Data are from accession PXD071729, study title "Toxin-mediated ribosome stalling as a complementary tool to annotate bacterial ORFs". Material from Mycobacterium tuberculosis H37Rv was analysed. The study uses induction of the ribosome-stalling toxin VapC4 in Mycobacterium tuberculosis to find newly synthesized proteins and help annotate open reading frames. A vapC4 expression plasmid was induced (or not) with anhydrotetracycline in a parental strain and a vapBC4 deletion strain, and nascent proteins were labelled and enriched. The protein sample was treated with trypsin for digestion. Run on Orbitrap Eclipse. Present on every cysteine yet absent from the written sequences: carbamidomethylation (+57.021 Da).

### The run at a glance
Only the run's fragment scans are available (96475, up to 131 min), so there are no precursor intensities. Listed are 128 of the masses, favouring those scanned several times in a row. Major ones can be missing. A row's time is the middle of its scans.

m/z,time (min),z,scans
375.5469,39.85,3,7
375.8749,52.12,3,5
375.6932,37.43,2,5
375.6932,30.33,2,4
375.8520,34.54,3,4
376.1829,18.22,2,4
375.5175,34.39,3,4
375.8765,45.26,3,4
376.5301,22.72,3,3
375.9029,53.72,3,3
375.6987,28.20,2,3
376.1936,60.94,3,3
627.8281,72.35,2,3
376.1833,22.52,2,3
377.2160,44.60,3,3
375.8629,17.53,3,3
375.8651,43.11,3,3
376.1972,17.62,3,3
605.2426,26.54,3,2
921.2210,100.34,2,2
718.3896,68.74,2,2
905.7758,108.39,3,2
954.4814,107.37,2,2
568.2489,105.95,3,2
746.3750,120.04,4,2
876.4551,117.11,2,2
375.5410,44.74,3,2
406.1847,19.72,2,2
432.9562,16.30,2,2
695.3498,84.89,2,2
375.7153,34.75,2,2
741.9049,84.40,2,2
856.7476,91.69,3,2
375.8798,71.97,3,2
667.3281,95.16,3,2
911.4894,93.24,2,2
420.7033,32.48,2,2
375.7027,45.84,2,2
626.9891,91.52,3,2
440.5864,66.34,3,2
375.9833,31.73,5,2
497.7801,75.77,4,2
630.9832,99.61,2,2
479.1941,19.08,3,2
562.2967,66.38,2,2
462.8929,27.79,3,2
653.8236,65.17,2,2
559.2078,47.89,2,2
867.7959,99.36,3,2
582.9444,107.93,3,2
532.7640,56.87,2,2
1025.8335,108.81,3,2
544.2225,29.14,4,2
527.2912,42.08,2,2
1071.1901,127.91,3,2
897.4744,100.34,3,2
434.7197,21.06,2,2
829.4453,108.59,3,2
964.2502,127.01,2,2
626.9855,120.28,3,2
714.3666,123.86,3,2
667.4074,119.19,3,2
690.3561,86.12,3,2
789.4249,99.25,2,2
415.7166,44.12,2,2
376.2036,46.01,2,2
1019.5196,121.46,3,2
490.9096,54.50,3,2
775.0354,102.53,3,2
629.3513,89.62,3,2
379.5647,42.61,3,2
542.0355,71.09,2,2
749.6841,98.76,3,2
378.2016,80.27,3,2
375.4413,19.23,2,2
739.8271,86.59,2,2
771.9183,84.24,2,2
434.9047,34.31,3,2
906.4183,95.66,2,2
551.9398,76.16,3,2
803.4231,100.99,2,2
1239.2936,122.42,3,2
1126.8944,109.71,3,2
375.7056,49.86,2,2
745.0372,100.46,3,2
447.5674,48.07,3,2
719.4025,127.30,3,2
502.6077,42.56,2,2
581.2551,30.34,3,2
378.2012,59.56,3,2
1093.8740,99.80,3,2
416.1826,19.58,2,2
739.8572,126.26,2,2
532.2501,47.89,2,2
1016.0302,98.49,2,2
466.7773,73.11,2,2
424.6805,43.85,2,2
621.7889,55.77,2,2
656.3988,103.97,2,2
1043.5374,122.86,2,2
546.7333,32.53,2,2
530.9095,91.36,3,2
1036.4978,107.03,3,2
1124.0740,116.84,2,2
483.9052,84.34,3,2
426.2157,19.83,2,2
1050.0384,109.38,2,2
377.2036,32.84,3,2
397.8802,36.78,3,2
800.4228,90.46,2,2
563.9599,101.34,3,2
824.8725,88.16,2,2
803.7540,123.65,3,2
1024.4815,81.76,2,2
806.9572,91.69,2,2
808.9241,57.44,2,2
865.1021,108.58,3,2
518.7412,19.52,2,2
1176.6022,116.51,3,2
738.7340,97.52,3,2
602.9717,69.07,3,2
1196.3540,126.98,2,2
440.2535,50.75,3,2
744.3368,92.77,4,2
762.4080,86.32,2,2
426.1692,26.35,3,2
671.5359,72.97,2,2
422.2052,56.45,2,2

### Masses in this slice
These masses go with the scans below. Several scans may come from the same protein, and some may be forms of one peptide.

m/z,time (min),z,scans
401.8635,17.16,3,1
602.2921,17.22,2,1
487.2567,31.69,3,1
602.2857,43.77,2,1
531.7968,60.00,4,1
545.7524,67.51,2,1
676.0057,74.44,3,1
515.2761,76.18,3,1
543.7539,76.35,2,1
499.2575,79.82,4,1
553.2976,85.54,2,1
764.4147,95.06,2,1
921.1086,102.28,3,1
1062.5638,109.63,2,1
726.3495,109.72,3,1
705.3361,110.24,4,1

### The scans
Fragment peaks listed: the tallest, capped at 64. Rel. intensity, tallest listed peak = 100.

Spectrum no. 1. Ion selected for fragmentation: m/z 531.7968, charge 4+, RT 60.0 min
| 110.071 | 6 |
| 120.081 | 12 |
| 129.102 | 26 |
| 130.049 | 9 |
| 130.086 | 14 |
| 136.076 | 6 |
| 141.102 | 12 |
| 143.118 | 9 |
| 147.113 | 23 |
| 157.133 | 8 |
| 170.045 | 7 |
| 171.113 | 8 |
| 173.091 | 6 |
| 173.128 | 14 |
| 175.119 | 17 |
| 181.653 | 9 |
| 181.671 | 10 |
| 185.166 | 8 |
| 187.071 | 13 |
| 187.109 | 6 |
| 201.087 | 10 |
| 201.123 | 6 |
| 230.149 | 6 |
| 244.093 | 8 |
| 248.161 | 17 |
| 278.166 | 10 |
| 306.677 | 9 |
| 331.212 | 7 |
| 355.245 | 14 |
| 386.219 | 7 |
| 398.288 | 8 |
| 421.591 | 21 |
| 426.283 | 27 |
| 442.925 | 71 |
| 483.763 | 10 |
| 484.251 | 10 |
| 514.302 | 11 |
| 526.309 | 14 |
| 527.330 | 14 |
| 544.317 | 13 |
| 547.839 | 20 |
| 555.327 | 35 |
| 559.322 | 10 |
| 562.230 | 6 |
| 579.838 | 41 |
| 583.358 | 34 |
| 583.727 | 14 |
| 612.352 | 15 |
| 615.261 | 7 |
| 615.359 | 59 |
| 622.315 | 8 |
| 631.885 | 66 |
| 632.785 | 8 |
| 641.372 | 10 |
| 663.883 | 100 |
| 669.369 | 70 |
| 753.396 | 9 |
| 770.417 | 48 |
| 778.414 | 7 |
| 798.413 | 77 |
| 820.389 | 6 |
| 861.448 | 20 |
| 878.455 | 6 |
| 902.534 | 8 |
Proposed peptides:
* RVVAEGGEPAAGRPVLM(+15.99)GITK	very strong
From: DNA-directed RNA polymerase subunit beta' (rpoC, P9WGY7)
Fragment annotation: {"b2-NH3++": 120.08, "y1-H2O": 129.10, "y1-NH3": 130.09, "internal VA-CO": 143.12, "y1": 147.11, "internal VA": 171.11, "internal AE-CO": 173.09, "internal EG": 187.07, "internal AE": 201.09, "y4-NH3++": 201.12, "y2-H2O": 230.15, "internal EGG": 244.09, "y2": 248.16, "b5++": 278.17, "b6++": 306.68, "b3": 355.25, "a4": 398.29, "b4": 426.28, "y13+++": 442.93, "a5": 527.33, "y10++": 544.32, "y11-CH4SO++": 547.84, "b5": 555.33, "y11++": 579.84, "y12-CH4SO++": 583.36, "b6": 612.35, "y12++": 615.36, "y13-CH4SO++": 631.89, "a7": 641.37, "y13++": 663.88, "b7": 669.37, "a8": 770.42, "b8": 798.41}

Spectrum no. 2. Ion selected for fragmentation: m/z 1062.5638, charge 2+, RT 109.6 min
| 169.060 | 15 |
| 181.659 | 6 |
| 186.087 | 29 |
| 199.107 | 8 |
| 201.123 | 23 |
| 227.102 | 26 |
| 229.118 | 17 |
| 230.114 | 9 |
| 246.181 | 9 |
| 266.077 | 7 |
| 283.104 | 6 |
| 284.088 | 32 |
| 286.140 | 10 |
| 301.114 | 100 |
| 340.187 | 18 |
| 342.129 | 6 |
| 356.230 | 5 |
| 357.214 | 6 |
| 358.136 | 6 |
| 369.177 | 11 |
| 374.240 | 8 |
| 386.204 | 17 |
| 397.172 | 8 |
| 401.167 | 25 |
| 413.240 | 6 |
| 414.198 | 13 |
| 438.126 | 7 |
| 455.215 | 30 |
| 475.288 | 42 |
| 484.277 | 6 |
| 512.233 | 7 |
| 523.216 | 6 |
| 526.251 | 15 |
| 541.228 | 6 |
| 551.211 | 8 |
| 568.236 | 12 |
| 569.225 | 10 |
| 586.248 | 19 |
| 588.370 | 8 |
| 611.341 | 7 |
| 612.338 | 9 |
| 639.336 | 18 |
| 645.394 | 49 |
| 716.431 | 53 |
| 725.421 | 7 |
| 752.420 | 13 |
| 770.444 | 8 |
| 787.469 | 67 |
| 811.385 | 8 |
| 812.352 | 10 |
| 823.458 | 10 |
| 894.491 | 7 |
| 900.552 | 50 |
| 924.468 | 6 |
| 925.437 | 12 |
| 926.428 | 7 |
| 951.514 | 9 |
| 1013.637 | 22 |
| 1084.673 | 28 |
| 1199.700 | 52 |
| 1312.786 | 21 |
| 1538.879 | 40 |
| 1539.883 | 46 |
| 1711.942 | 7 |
Proposed peptides:
* GQDLGDPEIDALLAAGITQVK	very strong
From: DNA-directed RNA polymerase subunit beta' (rpoC, P9WGY7)
Fragment annotation: {"b2-NH3": 169.06, "b2": 186.09, "internal PE-CO": 199.11, "internal DL-CO": 201.12, "internal PE": 227.10, "internal DL": 229.12, "internal TQ": 230.11, "y2": 246.18, "b3-H2O": 283.10, "b3-NH3": 284.09, "internal DLG": 286.14, "b3": 301.11, "internal PEI": 340.19, "internal DPE": 342.13, "y3-H2O": 356.23, "y3-NH3": 357.21, "y3": 374.24, "a4": 386.20, "b4-NH3": 397.17, "internal DLGD": 401.17, "internal IDAL": 413.24, "b4": 414.20, "internal DPEI": 455.22, "y4": 475.29, "internal PEIDA": 526.25, "b6-H2O": 568.24, "b6-NH3": 569.23, "b6": 586.25, "y5": 588.37, "internal PEIDAL": 639.34, "y6": 645.39, "y7": 716.43, "y8-NH3": 770.44, "y8": 787.47, "y9": 900.55, "y10": 1013.64, "y11": 1084.67, "y12": 1199.70, "y13": 1312.79, "y15": 1538.88, "y15 isotope": 1539.88}

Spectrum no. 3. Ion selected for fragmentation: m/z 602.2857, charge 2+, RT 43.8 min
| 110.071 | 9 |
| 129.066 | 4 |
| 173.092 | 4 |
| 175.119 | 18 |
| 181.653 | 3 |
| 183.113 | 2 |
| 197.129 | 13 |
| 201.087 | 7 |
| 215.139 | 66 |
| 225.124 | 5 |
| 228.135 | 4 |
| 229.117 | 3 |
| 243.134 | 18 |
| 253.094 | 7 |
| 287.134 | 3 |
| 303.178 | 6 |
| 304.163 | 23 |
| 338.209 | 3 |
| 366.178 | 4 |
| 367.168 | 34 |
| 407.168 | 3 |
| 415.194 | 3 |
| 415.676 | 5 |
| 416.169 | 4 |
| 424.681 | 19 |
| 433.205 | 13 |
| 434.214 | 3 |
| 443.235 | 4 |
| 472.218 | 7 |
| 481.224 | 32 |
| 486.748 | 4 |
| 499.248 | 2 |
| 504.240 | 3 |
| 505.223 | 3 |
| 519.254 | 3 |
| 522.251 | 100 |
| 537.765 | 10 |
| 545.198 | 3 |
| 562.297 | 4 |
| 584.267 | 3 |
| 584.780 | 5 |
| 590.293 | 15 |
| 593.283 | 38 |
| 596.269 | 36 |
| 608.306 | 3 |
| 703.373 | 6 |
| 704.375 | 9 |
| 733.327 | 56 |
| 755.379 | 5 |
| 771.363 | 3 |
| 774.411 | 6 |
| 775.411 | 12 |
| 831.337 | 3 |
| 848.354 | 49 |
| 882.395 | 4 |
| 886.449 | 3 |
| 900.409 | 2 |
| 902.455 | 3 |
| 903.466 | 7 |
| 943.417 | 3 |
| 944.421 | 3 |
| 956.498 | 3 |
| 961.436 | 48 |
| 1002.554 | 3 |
Proposed peptides:
* EILDHYEER	very strong
From: DNA-directed RNA polymerase subunit beta' (rpoC, P9WGY7)
Fragment annotation: {"H immonium": 110.07, "y1": 175.12, "a2": 215.14, "b2-H2O": 225.12, "internal LD": 229.12, "b2": 243.13, "internal DH": 253.09, "y2-NH3": 287.13, "y2": 304.16, "b3-H2O": 338.21, "internal LDH": 366.18, "y5++": 367.17, "y3-H2O": 415.19, "y6-H2O++": 415.68, "y6-NH3++": 416.17, "y6++": 424.68, "y3": 433.21, "y7-H2O++": 472.22, "y7++": 481.22, "y8++": 537.77, "internal DHYE": 545.20, "b5-H2O": 590.29, "p-H2O++": 593.28, "y4": 596.27, "b5": 608.31, "y5": 733.33, "b6": 771.36, "y6": 848.35, "b7-H2O": 882.40, "b7": 900.41, "y7-NH3": 944.42, "y7": 961.44}
Another precursor seems to contribute: AEVQAIATDGAR (2+, m/z 601.31): b2 201.09, y3 303.18, b5 499.25, y5 519.25, y7 703.37, y8 774.41

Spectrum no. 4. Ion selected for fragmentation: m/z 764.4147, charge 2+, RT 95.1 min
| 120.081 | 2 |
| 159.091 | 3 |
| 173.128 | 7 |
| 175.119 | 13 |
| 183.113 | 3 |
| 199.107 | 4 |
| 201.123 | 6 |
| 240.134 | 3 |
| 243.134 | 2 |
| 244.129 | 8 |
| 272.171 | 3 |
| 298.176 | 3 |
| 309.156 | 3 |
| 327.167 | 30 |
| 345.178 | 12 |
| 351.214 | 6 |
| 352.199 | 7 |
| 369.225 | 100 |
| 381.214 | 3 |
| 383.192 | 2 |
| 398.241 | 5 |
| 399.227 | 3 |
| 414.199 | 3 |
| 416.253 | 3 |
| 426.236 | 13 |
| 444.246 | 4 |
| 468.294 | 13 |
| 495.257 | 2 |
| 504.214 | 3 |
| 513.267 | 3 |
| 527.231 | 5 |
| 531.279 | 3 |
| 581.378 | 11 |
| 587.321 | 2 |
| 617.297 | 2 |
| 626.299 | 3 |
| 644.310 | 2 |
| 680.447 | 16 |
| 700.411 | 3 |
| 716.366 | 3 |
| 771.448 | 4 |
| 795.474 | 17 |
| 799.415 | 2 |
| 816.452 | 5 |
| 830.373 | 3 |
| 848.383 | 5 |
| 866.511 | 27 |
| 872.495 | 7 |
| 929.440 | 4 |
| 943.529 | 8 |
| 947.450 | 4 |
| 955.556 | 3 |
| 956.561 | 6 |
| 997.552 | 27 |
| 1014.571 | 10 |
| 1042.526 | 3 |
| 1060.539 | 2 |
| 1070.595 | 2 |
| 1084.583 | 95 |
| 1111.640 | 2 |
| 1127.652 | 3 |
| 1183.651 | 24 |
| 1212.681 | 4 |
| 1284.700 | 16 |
Proposed peptides:
* SGVTVSMADVLVPPR	very strong
From: DNA-directed RNA polymerase subunit beta' (rpoC, P9WGY7)
Fragment annotation: {"internal VT-CO": 173.13, "y1": 175.12, "internal VT-H2O": 183.11, "internal VT": 201.12, "b3": 244.13, "y2": 272.17, "b4-H2O": 327.17, "b4": 345.18, "y3-H2O": 351.21, "y3-NH3": 352.20, "y3": 369.23, "y7++": 398.24, "internal ADVL": 399.23, "a5": 416.25, "b5-H2O": 426.24, "b5": 444.25, "y4": 468.29, "b6-H2O": 513.27, "b6": 531.28, "y5": 581.38, "b7-H2O": 644.31, "y6": 680.45, "y7": 795.47, "b9-H2O": 830.37, "b9": 848.38, "y8": 866.51, "b10-H2O": 929.44, "b10": 947.45, "y9": 997.55, "b11-H2O": 1042.53, "b11": 1060.54, "y10": 1084.58, "y11": 1183.65, "y12": 1284.70}
Another precursor seems to contribute: LEGTLAATALAAAAGAR (2+, m/z 764.43): b2 243.13, y8 700.41, y9 771.45, y10 872.50, y11 943.53, y12 1014.57, y13 1127.65

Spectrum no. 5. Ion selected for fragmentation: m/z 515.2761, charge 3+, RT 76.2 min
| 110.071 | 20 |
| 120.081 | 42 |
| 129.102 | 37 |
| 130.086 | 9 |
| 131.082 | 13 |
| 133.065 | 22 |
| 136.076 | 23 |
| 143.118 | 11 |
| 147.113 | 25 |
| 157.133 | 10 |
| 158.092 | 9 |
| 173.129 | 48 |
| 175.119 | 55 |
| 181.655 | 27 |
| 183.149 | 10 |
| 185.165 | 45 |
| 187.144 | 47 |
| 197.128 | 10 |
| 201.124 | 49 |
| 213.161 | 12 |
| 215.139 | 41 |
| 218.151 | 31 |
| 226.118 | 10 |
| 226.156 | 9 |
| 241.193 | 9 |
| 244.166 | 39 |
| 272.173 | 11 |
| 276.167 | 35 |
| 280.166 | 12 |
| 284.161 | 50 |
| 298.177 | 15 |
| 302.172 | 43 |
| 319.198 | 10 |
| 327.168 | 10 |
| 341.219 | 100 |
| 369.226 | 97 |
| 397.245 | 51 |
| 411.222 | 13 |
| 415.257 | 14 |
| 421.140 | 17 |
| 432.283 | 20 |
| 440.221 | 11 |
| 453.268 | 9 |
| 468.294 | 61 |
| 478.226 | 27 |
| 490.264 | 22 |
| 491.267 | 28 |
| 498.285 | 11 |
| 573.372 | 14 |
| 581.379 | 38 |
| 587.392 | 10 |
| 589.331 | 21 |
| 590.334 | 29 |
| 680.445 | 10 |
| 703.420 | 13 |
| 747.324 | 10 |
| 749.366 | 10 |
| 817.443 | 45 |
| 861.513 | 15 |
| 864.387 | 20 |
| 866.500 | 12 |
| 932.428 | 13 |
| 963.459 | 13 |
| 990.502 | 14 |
Compared with scan 4, this peptide measures about 15.99 Da heavier. Recurring here: scan 4's y1, y2, y3, y4, y5, y6 and y8. Shifted by that mass: that scan's b9 to 864.39, b10 to 963.46.
Proposed peptides:
* SGVTVSM(+15.99)ADVLVPPR	very strong
From: DNA-directed RNA polymerase subunit beta' (rpoC, P9WGY7)
Fragment annotation: {"y1-NH3": 158.09, "y1": 175.12, "b3-H2O": 226.12, "y2": 272.17, "b4-H2O": 327.17, "y3": 369.23, "internal SM(+15.99)AD": 421.14, "y4": 468.29, "y5": 581.38, "y6": 680.45, "b9": 864.39, "y8": 866.50, "b10": 963.46}

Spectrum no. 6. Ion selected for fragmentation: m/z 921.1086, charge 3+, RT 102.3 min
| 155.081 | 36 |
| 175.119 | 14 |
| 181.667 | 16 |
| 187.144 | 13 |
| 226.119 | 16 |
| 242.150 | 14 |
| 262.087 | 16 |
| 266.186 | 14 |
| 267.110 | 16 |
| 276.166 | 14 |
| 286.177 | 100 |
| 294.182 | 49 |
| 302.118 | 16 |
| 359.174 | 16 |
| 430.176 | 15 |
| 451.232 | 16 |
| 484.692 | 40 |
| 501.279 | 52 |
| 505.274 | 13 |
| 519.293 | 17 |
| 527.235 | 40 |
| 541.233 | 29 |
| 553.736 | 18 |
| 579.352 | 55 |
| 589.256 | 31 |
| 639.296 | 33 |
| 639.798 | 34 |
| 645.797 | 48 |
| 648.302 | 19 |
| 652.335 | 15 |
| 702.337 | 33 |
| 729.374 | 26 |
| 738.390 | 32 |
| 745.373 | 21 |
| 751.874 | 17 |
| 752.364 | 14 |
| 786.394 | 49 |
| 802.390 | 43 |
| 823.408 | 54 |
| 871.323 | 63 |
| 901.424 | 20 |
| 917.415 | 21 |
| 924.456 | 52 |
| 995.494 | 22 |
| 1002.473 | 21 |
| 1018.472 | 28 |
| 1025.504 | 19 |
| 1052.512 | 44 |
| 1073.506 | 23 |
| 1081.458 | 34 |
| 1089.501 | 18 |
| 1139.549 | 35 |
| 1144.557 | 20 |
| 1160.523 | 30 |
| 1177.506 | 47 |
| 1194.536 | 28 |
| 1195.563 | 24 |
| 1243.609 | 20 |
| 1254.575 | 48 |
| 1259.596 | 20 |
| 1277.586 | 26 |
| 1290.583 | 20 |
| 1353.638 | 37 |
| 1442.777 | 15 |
Proposed peptides:
* EHYPDDNPIITIVDSGATGNFTQTR	very strong
From: DNA-directed RNA polymerase subunit beta' (rpoC, P9WGY7)
Fragment annotation: {"y1": 175.12, "b2": 267.11, "y2": 276.17, "b3": 430.18, "b8++": 484.69, "y4": 505.27, "b9++": 541.23, "b10-NH3++": 589.26, "b11-H2O++": 639.30, "b11-H2O++ isotope": 639.80, "b11++": 648.30, "y5": 652.34, "b13-H2O++": 745.37, "y7": 823.41, "b7": 871.32, "y8": 924.46, "y9": 995.49, "y10": 1052.51, "b9": 1081.46, "y11": 1139.55, "b10-NH3": 1177.51, "b10": 1194.54, "y12": 1254.58, "b11-H2O": 1277.59, "y13": 1353.64}

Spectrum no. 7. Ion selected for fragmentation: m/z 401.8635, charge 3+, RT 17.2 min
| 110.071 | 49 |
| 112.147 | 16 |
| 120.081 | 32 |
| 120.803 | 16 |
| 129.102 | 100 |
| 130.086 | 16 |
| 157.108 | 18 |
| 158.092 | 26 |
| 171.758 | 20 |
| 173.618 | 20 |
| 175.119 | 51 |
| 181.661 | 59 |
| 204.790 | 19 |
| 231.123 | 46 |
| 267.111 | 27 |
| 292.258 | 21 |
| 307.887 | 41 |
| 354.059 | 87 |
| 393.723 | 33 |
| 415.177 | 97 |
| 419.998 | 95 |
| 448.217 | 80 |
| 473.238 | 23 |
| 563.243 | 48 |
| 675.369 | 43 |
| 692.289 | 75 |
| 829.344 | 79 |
Proposed peptides:
* VFKHEDGSER	very strong
From: DNA-directed RNA polymerase subunit beta' (rpoC, P9WGY7)
Fragment annotation: {"H immonium": 110.07, "F immonium": 120.08, "y1-H2O": 157.11, "y1-NH3": 158.09, "y1": 175.12, "internal HE": 267.11, "y7++": 415.18, "y4": 448.22, "y5": 563.24, "y6": 692.29, "y7": 829.34}

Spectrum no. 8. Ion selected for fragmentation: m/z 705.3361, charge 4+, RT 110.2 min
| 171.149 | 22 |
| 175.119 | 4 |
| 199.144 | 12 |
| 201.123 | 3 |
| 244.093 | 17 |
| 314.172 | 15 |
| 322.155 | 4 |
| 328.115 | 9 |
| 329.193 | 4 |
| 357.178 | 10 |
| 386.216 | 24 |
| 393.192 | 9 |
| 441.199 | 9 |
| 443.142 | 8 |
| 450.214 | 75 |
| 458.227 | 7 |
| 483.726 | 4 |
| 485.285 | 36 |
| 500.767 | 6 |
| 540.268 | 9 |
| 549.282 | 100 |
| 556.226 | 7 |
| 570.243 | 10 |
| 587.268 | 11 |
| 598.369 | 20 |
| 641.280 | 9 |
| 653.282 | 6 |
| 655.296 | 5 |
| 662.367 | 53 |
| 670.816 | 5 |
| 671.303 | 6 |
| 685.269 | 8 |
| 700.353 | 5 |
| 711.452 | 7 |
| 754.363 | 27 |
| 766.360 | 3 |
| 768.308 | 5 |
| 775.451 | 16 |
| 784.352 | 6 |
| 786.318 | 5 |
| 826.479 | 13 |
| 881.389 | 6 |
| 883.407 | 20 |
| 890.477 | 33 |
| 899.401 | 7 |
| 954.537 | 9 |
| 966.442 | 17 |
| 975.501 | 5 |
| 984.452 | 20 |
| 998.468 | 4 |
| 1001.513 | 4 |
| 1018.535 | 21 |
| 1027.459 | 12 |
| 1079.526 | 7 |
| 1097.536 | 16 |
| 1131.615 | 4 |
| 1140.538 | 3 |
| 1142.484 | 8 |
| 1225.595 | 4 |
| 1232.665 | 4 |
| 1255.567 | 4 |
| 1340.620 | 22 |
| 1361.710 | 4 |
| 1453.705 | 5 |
Proposed peptides: no peptide assigned

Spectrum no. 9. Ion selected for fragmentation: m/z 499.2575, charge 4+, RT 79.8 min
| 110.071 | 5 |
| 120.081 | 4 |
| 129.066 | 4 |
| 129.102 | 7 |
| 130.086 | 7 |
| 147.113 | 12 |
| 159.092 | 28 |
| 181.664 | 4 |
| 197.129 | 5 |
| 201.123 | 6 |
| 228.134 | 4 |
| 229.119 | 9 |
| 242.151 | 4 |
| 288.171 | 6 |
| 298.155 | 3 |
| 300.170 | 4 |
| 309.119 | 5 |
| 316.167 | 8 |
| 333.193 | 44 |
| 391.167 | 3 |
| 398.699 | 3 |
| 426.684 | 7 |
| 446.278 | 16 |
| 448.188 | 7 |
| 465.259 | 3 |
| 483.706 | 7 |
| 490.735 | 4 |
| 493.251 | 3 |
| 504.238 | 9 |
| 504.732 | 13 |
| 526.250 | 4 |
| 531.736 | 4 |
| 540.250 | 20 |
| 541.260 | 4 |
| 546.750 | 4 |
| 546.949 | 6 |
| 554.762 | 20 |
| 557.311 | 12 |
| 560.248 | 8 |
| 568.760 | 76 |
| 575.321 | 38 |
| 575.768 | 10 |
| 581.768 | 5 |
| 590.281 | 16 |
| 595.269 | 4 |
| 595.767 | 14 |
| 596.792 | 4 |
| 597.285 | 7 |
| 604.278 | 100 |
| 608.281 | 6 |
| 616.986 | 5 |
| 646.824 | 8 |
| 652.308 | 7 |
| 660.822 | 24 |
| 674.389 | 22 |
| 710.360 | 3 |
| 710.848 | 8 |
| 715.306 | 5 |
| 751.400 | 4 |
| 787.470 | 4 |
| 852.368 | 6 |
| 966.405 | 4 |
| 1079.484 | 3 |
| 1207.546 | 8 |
Proposed peptides:
* GALNHDERNEALVEIWK	very strong
From: DNA-directed RNA polymerase subunit beta' (rpoC, P9WGY7)
Fragment annotation: {"H immonium": 110.07, "b2": 129.07, "y1-H2O": 129.10, "y1-NH3": 130.09, "y1": 147.11, "W immonium": 159.09, "internal VE-CO": 201.12, "internal LN": 228.13, "internal VE": 229.12, "b3": 242.15, "internal IW": 300.17, "y2-NH3": 316.17, "y2": 333.19, "y3": 446.28, "a5": 465.26, "b5": 493.25, "b9++": 504.24, "y13+++": 546.95, "y4-H2O": 557.31, "b10-NH3++": 560.25, "b10++": 568.76, "y4": 575.32, "b11-H2O++": 595.27, "b11-NH3++": 595.77, "b11++": 604.28, "b6": 608.28, "b12-NH3++": 652.31, "b12++": 660.82, "y5": 674.39, "b13++": 710.36, "y6": 787.47, "b11": 1207.55}

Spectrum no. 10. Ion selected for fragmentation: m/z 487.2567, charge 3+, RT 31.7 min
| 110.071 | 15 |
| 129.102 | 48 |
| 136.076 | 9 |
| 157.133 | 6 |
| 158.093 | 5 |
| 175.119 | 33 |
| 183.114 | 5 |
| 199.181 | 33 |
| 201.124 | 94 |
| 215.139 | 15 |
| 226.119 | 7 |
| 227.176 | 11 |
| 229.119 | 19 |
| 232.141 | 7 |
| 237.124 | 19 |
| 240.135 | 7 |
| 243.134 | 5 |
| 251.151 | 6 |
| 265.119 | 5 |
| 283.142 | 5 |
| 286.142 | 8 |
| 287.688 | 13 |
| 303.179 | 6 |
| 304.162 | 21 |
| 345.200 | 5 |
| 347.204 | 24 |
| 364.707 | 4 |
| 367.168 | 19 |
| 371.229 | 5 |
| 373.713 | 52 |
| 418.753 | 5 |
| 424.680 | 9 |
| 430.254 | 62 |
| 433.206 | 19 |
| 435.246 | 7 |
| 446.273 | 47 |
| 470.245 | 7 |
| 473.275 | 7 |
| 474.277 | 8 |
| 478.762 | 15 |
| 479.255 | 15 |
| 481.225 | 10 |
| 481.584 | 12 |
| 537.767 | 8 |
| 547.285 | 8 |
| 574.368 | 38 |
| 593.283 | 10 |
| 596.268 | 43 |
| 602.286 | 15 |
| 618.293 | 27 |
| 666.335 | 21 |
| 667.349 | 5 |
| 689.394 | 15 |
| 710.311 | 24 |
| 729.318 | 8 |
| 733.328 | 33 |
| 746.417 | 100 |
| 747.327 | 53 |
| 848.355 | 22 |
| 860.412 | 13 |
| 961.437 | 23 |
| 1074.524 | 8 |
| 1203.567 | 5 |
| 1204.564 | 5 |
Relative to scan 3, this peptide measures about 256.19 Da heavier. The peaks in common include that scan's y4, y5, y5++, y6, y6++, y7, y7++ and y8++.
Proposed peptides:
* KKEILDHYEER	very strong
From: DNA-directed RNA polymerase subunit beta' (rpoC, P9WGY7)
Fragment annotation: {"H immonium": 110.07, "b2++": 129.10, "Y immonium": 136.08, "y1-NH3": 158.09, "y1": 175.12, "y2": 304.16, "y5++": 367.17, "internal KEI": 371.23, "y6++": 424.68, "y3": 433.21, "y7++": 481.23, "p-NH3+++": 481.58, "y8++": 537.77, "y9-H2O++": 593.28, "y4": 596.27, "y9++": 602.29, "y10++": 666.34, "y5": 733.33, "y6": 848.36, "y7": 961.44, "y8": 1074.52, "y9": 1203.57, "y9 isotope": 1204.56}
Another precursor seems to contribute: DLGDKVTAR (2+, m/z 487.77): b2 229.12, b3 286.14, y3 347.20, y4 446.27, y5 574.37, y6 689.39, y7 746.42

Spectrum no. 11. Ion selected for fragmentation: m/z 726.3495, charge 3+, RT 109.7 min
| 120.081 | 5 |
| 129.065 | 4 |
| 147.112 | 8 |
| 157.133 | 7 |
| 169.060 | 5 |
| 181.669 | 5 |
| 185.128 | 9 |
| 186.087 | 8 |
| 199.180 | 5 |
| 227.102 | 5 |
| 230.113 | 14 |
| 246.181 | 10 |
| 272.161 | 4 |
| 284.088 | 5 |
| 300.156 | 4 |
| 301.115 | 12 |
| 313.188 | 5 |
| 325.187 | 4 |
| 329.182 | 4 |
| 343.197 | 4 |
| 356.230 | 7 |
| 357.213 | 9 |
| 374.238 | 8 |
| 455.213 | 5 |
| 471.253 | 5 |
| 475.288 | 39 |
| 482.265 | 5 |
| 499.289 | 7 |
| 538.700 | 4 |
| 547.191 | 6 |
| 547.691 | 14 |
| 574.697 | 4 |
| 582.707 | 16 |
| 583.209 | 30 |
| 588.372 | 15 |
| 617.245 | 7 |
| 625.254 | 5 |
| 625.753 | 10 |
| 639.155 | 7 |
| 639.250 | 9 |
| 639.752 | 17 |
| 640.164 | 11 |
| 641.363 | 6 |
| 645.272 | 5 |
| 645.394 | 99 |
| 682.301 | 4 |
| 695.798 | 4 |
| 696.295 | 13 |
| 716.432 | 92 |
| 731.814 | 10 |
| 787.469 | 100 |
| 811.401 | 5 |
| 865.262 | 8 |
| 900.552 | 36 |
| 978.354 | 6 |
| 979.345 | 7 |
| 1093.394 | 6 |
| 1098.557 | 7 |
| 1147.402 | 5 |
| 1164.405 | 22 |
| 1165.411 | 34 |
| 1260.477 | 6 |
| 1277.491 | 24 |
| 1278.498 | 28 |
Relative to scan 2, this peptide measures about 52.91 Da heavier. Shared peaks include scan 2's y2, y3, y4, y5, y6, y7, y8 and y9. Shifted by that mass: scan 2's b6 to 639.16.
Proposed peptides:
* GQDLGDPEIDALLAAGITQVK with an iron(III) ion in place of three protons (+52.911 Da) (unlocalised)	strong
From: DNA-directed RNA polymerase subunit beta' (rpoC, P9WGY7)
Fragment annotation: {"internal AG": 129.07, "y1": 147.11, "internal AL-CO": 157.13, "b2-NH3": 169.06, "internal AL": 185.13, "b2": 186.09, "internal PE": 227.10, "internal TQ": 230.11, "y2": 246.18, "internal GIT": 272.16, "b3-NH3": 284.09, "internal IDA": 300.16, "b3": 301.12, "internal LAAG": 313.19, "internal ITQ-H2O": 325.19, "internal TQV": 329.18, "internal ITQ": 343.20, "y3-H2O": 356.23, "y3-NH3": 357.21, "y3": 374.24, "internal PEID": 455.21, "y4": 475.29, "y5": 588.37, "b6": 639.16, "y6": 645.39, "y7": 716.43, "y8": 787.47, "b8": 865.26, "y9": 900.55, "b11": 1164.41, "b12": 1277.49, "b12 isotope": 1278.50}

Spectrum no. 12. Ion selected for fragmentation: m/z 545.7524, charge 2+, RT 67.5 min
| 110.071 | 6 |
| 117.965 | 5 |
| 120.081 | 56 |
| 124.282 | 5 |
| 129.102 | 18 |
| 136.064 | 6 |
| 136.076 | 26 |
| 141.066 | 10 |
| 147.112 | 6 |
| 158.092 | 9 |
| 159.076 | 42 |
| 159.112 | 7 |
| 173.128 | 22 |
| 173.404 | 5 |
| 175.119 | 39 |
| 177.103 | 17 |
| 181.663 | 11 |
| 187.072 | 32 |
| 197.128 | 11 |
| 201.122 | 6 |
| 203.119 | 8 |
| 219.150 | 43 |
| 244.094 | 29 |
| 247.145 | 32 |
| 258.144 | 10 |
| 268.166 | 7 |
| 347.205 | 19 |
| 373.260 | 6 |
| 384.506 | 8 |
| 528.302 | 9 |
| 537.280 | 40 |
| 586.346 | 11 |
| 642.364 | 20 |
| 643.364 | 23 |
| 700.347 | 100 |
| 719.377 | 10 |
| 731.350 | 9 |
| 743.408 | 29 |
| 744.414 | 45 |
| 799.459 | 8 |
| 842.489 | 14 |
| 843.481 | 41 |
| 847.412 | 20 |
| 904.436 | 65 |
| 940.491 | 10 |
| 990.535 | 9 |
Proposed peptides:
* DAGFYW(+3.99)ATR	strong
From: DNA-directed RNA polymerase subunit beta' (rpoC, P9WGY7)
Fragment annotation: {"F immonium": 120.08, "Y immonium": 136.08, "y1-NH3": 158.09, "a2": 159.08, "y1": 175.12, "b2": 187.07, "b3": 244.09, "y3": 347.21, "y4": 537.28, "y5": 700.35, "y6": 847.41, "y7": 904.44}

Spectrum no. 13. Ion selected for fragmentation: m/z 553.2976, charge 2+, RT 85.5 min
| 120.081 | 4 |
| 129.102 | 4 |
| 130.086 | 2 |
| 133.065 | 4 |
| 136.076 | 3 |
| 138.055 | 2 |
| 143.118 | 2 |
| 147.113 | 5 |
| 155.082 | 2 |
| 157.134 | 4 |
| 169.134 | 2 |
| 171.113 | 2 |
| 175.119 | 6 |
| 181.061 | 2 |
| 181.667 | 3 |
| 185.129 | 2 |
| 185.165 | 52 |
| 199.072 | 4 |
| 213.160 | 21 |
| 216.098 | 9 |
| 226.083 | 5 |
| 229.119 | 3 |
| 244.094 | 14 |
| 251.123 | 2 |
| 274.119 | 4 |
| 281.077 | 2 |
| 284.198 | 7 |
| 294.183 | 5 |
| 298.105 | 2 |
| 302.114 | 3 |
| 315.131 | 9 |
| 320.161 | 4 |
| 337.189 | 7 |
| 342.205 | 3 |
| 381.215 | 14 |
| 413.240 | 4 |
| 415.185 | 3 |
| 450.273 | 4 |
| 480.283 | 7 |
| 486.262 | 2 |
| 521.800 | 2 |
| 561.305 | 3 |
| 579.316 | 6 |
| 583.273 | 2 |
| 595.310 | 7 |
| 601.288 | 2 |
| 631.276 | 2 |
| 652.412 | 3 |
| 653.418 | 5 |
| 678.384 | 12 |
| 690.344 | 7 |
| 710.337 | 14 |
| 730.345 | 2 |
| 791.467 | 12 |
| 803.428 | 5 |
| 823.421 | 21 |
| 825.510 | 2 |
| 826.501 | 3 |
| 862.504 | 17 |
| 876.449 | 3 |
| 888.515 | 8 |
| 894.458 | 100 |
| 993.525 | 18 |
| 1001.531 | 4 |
Proposed peptides:
* NEALVEIW(+3.99)K	strong
From: DNA-directed RNA polymerase subunit beta' (rpoC, P9WGY7)
Fragment annotation: {"y1-H2O": 129.10, "y1-NH3": 130.09, "y1": 147.11, "a2": 216.10, "b2-H2O": 226.08, "b2": 244.09, "internal ALV": 284.20, "b3-NH3": 298.11, "b3": 315.13, "y2-NH3": 320.16, "y2": 337.19, "internal LVE": 342.21, "internal EALV": 413.24, "y3": 450.27, "y4-H2O": 561.31, "y4": 579.32, "y5": 678.38, "y6": 791.47, "y7": 862.50}

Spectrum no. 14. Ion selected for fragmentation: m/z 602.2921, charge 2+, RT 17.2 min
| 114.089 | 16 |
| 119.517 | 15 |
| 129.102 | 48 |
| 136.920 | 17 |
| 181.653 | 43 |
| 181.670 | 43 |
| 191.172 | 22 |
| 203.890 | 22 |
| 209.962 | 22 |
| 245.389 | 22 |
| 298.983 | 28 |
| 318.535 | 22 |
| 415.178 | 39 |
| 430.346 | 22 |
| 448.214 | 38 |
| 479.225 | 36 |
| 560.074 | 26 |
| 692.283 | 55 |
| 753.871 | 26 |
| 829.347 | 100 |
Same neutral mass as scan 7, in a different charge state and at about the same time. Shared peaks include that scan's y4, y6, y7 and y7++.
Proposed peptides:
* VFKHEDGSER	strong
From: DNA-directed RNA polymerase subunit beta' (rpoC, P9WGY7)
Fragment annotation: {"y7++": 415.18, "y4": 448.21, "y8++": 479.23, "y6": 692.28, "y7": 829.35}

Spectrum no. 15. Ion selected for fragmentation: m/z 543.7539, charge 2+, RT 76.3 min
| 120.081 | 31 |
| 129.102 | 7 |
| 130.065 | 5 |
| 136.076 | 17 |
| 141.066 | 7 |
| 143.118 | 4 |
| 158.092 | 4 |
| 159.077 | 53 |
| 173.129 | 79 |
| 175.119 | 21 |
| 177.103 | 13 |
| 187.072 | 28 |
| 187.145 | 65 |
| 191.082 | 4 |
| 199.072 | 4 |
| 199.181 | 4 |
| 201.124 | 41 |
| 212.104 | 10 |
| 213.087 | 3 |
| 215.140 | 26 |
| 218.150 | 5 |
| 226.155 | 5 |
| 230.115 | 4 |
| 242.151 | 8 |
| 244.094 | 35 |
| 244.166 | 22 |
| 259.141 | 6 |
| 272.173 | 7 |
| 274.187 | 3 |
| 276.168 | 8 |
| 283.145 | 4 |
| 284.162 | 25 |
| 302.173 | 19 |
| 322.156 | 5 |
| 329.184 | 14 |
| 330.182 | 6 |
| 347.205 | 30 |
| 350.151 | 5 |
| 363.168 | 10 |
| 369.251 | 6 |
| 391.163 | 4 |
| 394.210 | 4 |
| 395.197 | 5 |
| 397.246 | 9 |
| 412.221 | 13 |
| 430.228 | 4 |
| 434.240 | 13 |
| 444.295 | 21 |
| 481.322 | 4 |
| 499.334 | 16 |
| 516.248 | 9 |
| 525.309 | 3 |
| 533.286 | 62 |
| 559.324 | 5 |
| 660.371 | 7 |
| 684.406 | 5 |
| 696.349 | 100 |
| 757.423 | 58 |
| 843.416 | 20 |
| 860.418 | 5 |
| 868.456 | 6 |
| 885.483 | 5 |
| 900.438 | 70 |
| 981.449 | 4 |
Against scan 12, the neutral mass is about 4.00 Da lighter. The peaks in common include scan 12's b2, b3, y1 and y3. Shifted by that mass: scan 12's y4 to 533.29, y5 to 696.35, y6 to 843.42, y7 to 900.44.
Proposed peptides:
* DAGFYWATR	very strong
From: DNA-directed RNA polymerase subunit beta' (rpoC, P9WGY7)
Fragment annotation: {"F immonium": 120.08, "Y immonium": 136.08, "y1-NH3": 158.09, "a2": 159.08, "y1": 175.12, "b2": 187.07, "b3": 244.09, "y2-NH3": 259.14, "y2": 276.17, "internal YW-CO": 322.16, "y3-NH3": 330.18, "y3": 347.21, "internal YW": 350.15, "a4": 363.17, "b4": 391.16, "y4": 533.29, "y5": 696.35, "y6": 843.42, "y7": 900.44}

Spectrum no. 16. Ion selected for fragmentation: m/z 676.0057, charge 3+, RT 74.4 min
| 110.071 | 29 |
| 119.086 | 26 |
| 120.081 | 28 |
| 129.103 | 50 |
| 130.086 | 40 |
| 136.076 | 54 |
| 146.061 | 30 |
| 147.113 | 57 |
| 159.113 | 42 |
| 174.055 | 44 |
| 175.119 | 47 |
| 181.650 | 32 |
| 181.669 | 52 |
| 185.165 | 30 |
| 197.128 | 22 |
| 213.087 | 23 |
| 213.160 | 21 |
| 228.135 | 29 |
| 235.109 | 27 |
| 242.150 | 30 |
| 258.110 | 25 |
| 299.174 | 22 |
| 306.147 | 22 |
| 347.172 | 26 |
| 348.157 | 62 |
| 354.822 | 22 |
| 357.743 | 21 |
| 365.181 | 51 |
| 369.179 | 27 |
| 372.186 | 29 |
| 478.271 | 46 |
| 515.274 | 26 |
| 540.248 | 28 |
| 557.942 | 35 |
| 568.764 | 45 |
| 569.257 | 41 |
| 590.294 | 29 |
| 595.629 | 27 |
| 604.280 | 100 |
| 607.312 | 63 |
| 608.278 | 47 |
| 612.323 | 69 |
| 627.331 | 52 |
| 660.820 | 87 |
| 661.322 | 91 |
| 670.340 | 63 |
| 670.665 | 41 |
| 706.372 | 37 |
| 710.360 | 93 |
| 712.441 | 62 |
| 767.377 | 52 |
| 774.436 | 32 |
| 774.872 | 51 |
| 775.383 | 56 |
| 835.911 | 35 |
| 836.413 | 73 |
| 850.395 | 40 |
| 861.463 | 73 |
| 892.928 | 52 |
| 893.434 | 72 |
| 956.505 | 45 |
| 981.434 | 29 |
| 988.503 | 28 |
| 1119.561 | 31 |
Compared with scan 9, this peptide measures about 31.99 Da heavier. Recurring here: that scan's b3, b6, b10++, b11++, b12++, b13++ and y1. Moved by the same mass: scan 9's y2 to 365.18, y3 to 478.27, y4 to 607.31, y5 to 706.37.
Proposed peptides:
* GALNHDERNEALVEIW(+31.99)K	strong
From: DNA-directed RNA polymerase subunit beta' (rpoC, P9WGY7)
Fragment annotation: {"H immonium": 110.07, "y1-H2O": 129.10, "y1-NH3": 130.09, "y1": 147.11, "internal LV-CO": 185.17, "internal LV": 213.16, "internal LN": 228.14, "b3": 242.15, "internal ALN": 299.17, "y2-H2O": 347.17, "y2-NH3": 348.16, "y2": 365.18, "y3": 478.27, "b10++": 568.76, "b11++": 604.28, "y4": 607.31, "b6": 608.28, "b12++": 660.82, "b12++ isotope": 661.32, "p-NH3+++": 670.34, "y5": 706.37, "b13++": 710.36, "y12++": 767.38, "b14++": 774.87, "y13++": 835.91, "y14++": 892.93, "b8": 893.43}

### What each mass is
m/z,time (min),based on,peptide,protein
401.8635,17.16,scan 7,VFKHEDGSER,rpoC
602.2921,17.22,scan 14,VFKHEDGSER,rpoC
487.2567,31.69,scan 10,KKEILDHYEER,rpoC
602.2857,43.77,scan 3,EILDHYEER,rpoC
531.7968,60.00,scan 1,RVVAEGGEPAAGRPVLM(+15.99)GITK,rpoC
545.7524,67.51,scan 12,DAGFYW(+3.99)ATR,rpoC
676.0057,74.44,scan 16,GALNHDERNEALVEIW(+31.99)K,rpoC
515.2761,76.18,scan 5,SGVTVSM(+15.99)ADVLVPPR,rpoC
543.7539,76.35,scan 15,DAGFYWATR,rpoC
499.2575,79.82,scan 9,GALNHDERNEALVEIWK,rpoC
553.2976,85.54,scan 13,NEALVEIW(+3.99)K,rpoC
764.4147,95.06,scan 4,SGVTVSMADVLVPPR,rpoC
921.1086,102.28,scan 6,EHYPDDNPIITIVDSGATGNFTQTR,rpoC
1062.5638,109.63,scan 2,GQDLGDPEIDALLAAGITQVK,rpoC
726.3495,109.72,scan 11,GQDLGDPEIDALLAAGITQVK + an iron(III) ion in place of three protons (+52.911 Da) (site open),rpoC
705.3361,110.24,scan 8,unknown,-

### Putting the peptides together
- Scans 1, 2, 3, 4, 5, 6, 7, 9, 10, 11, 12, 13, 14, 15 and 16: 10 peptides of DNA-directed RNA polymerase subunit beta' (rpoC, P9WGY7). These scans cover residues 718-752, 763-779, 791-815, 941-961, 1088-1097 and 1192-1212 of its 1316 residues.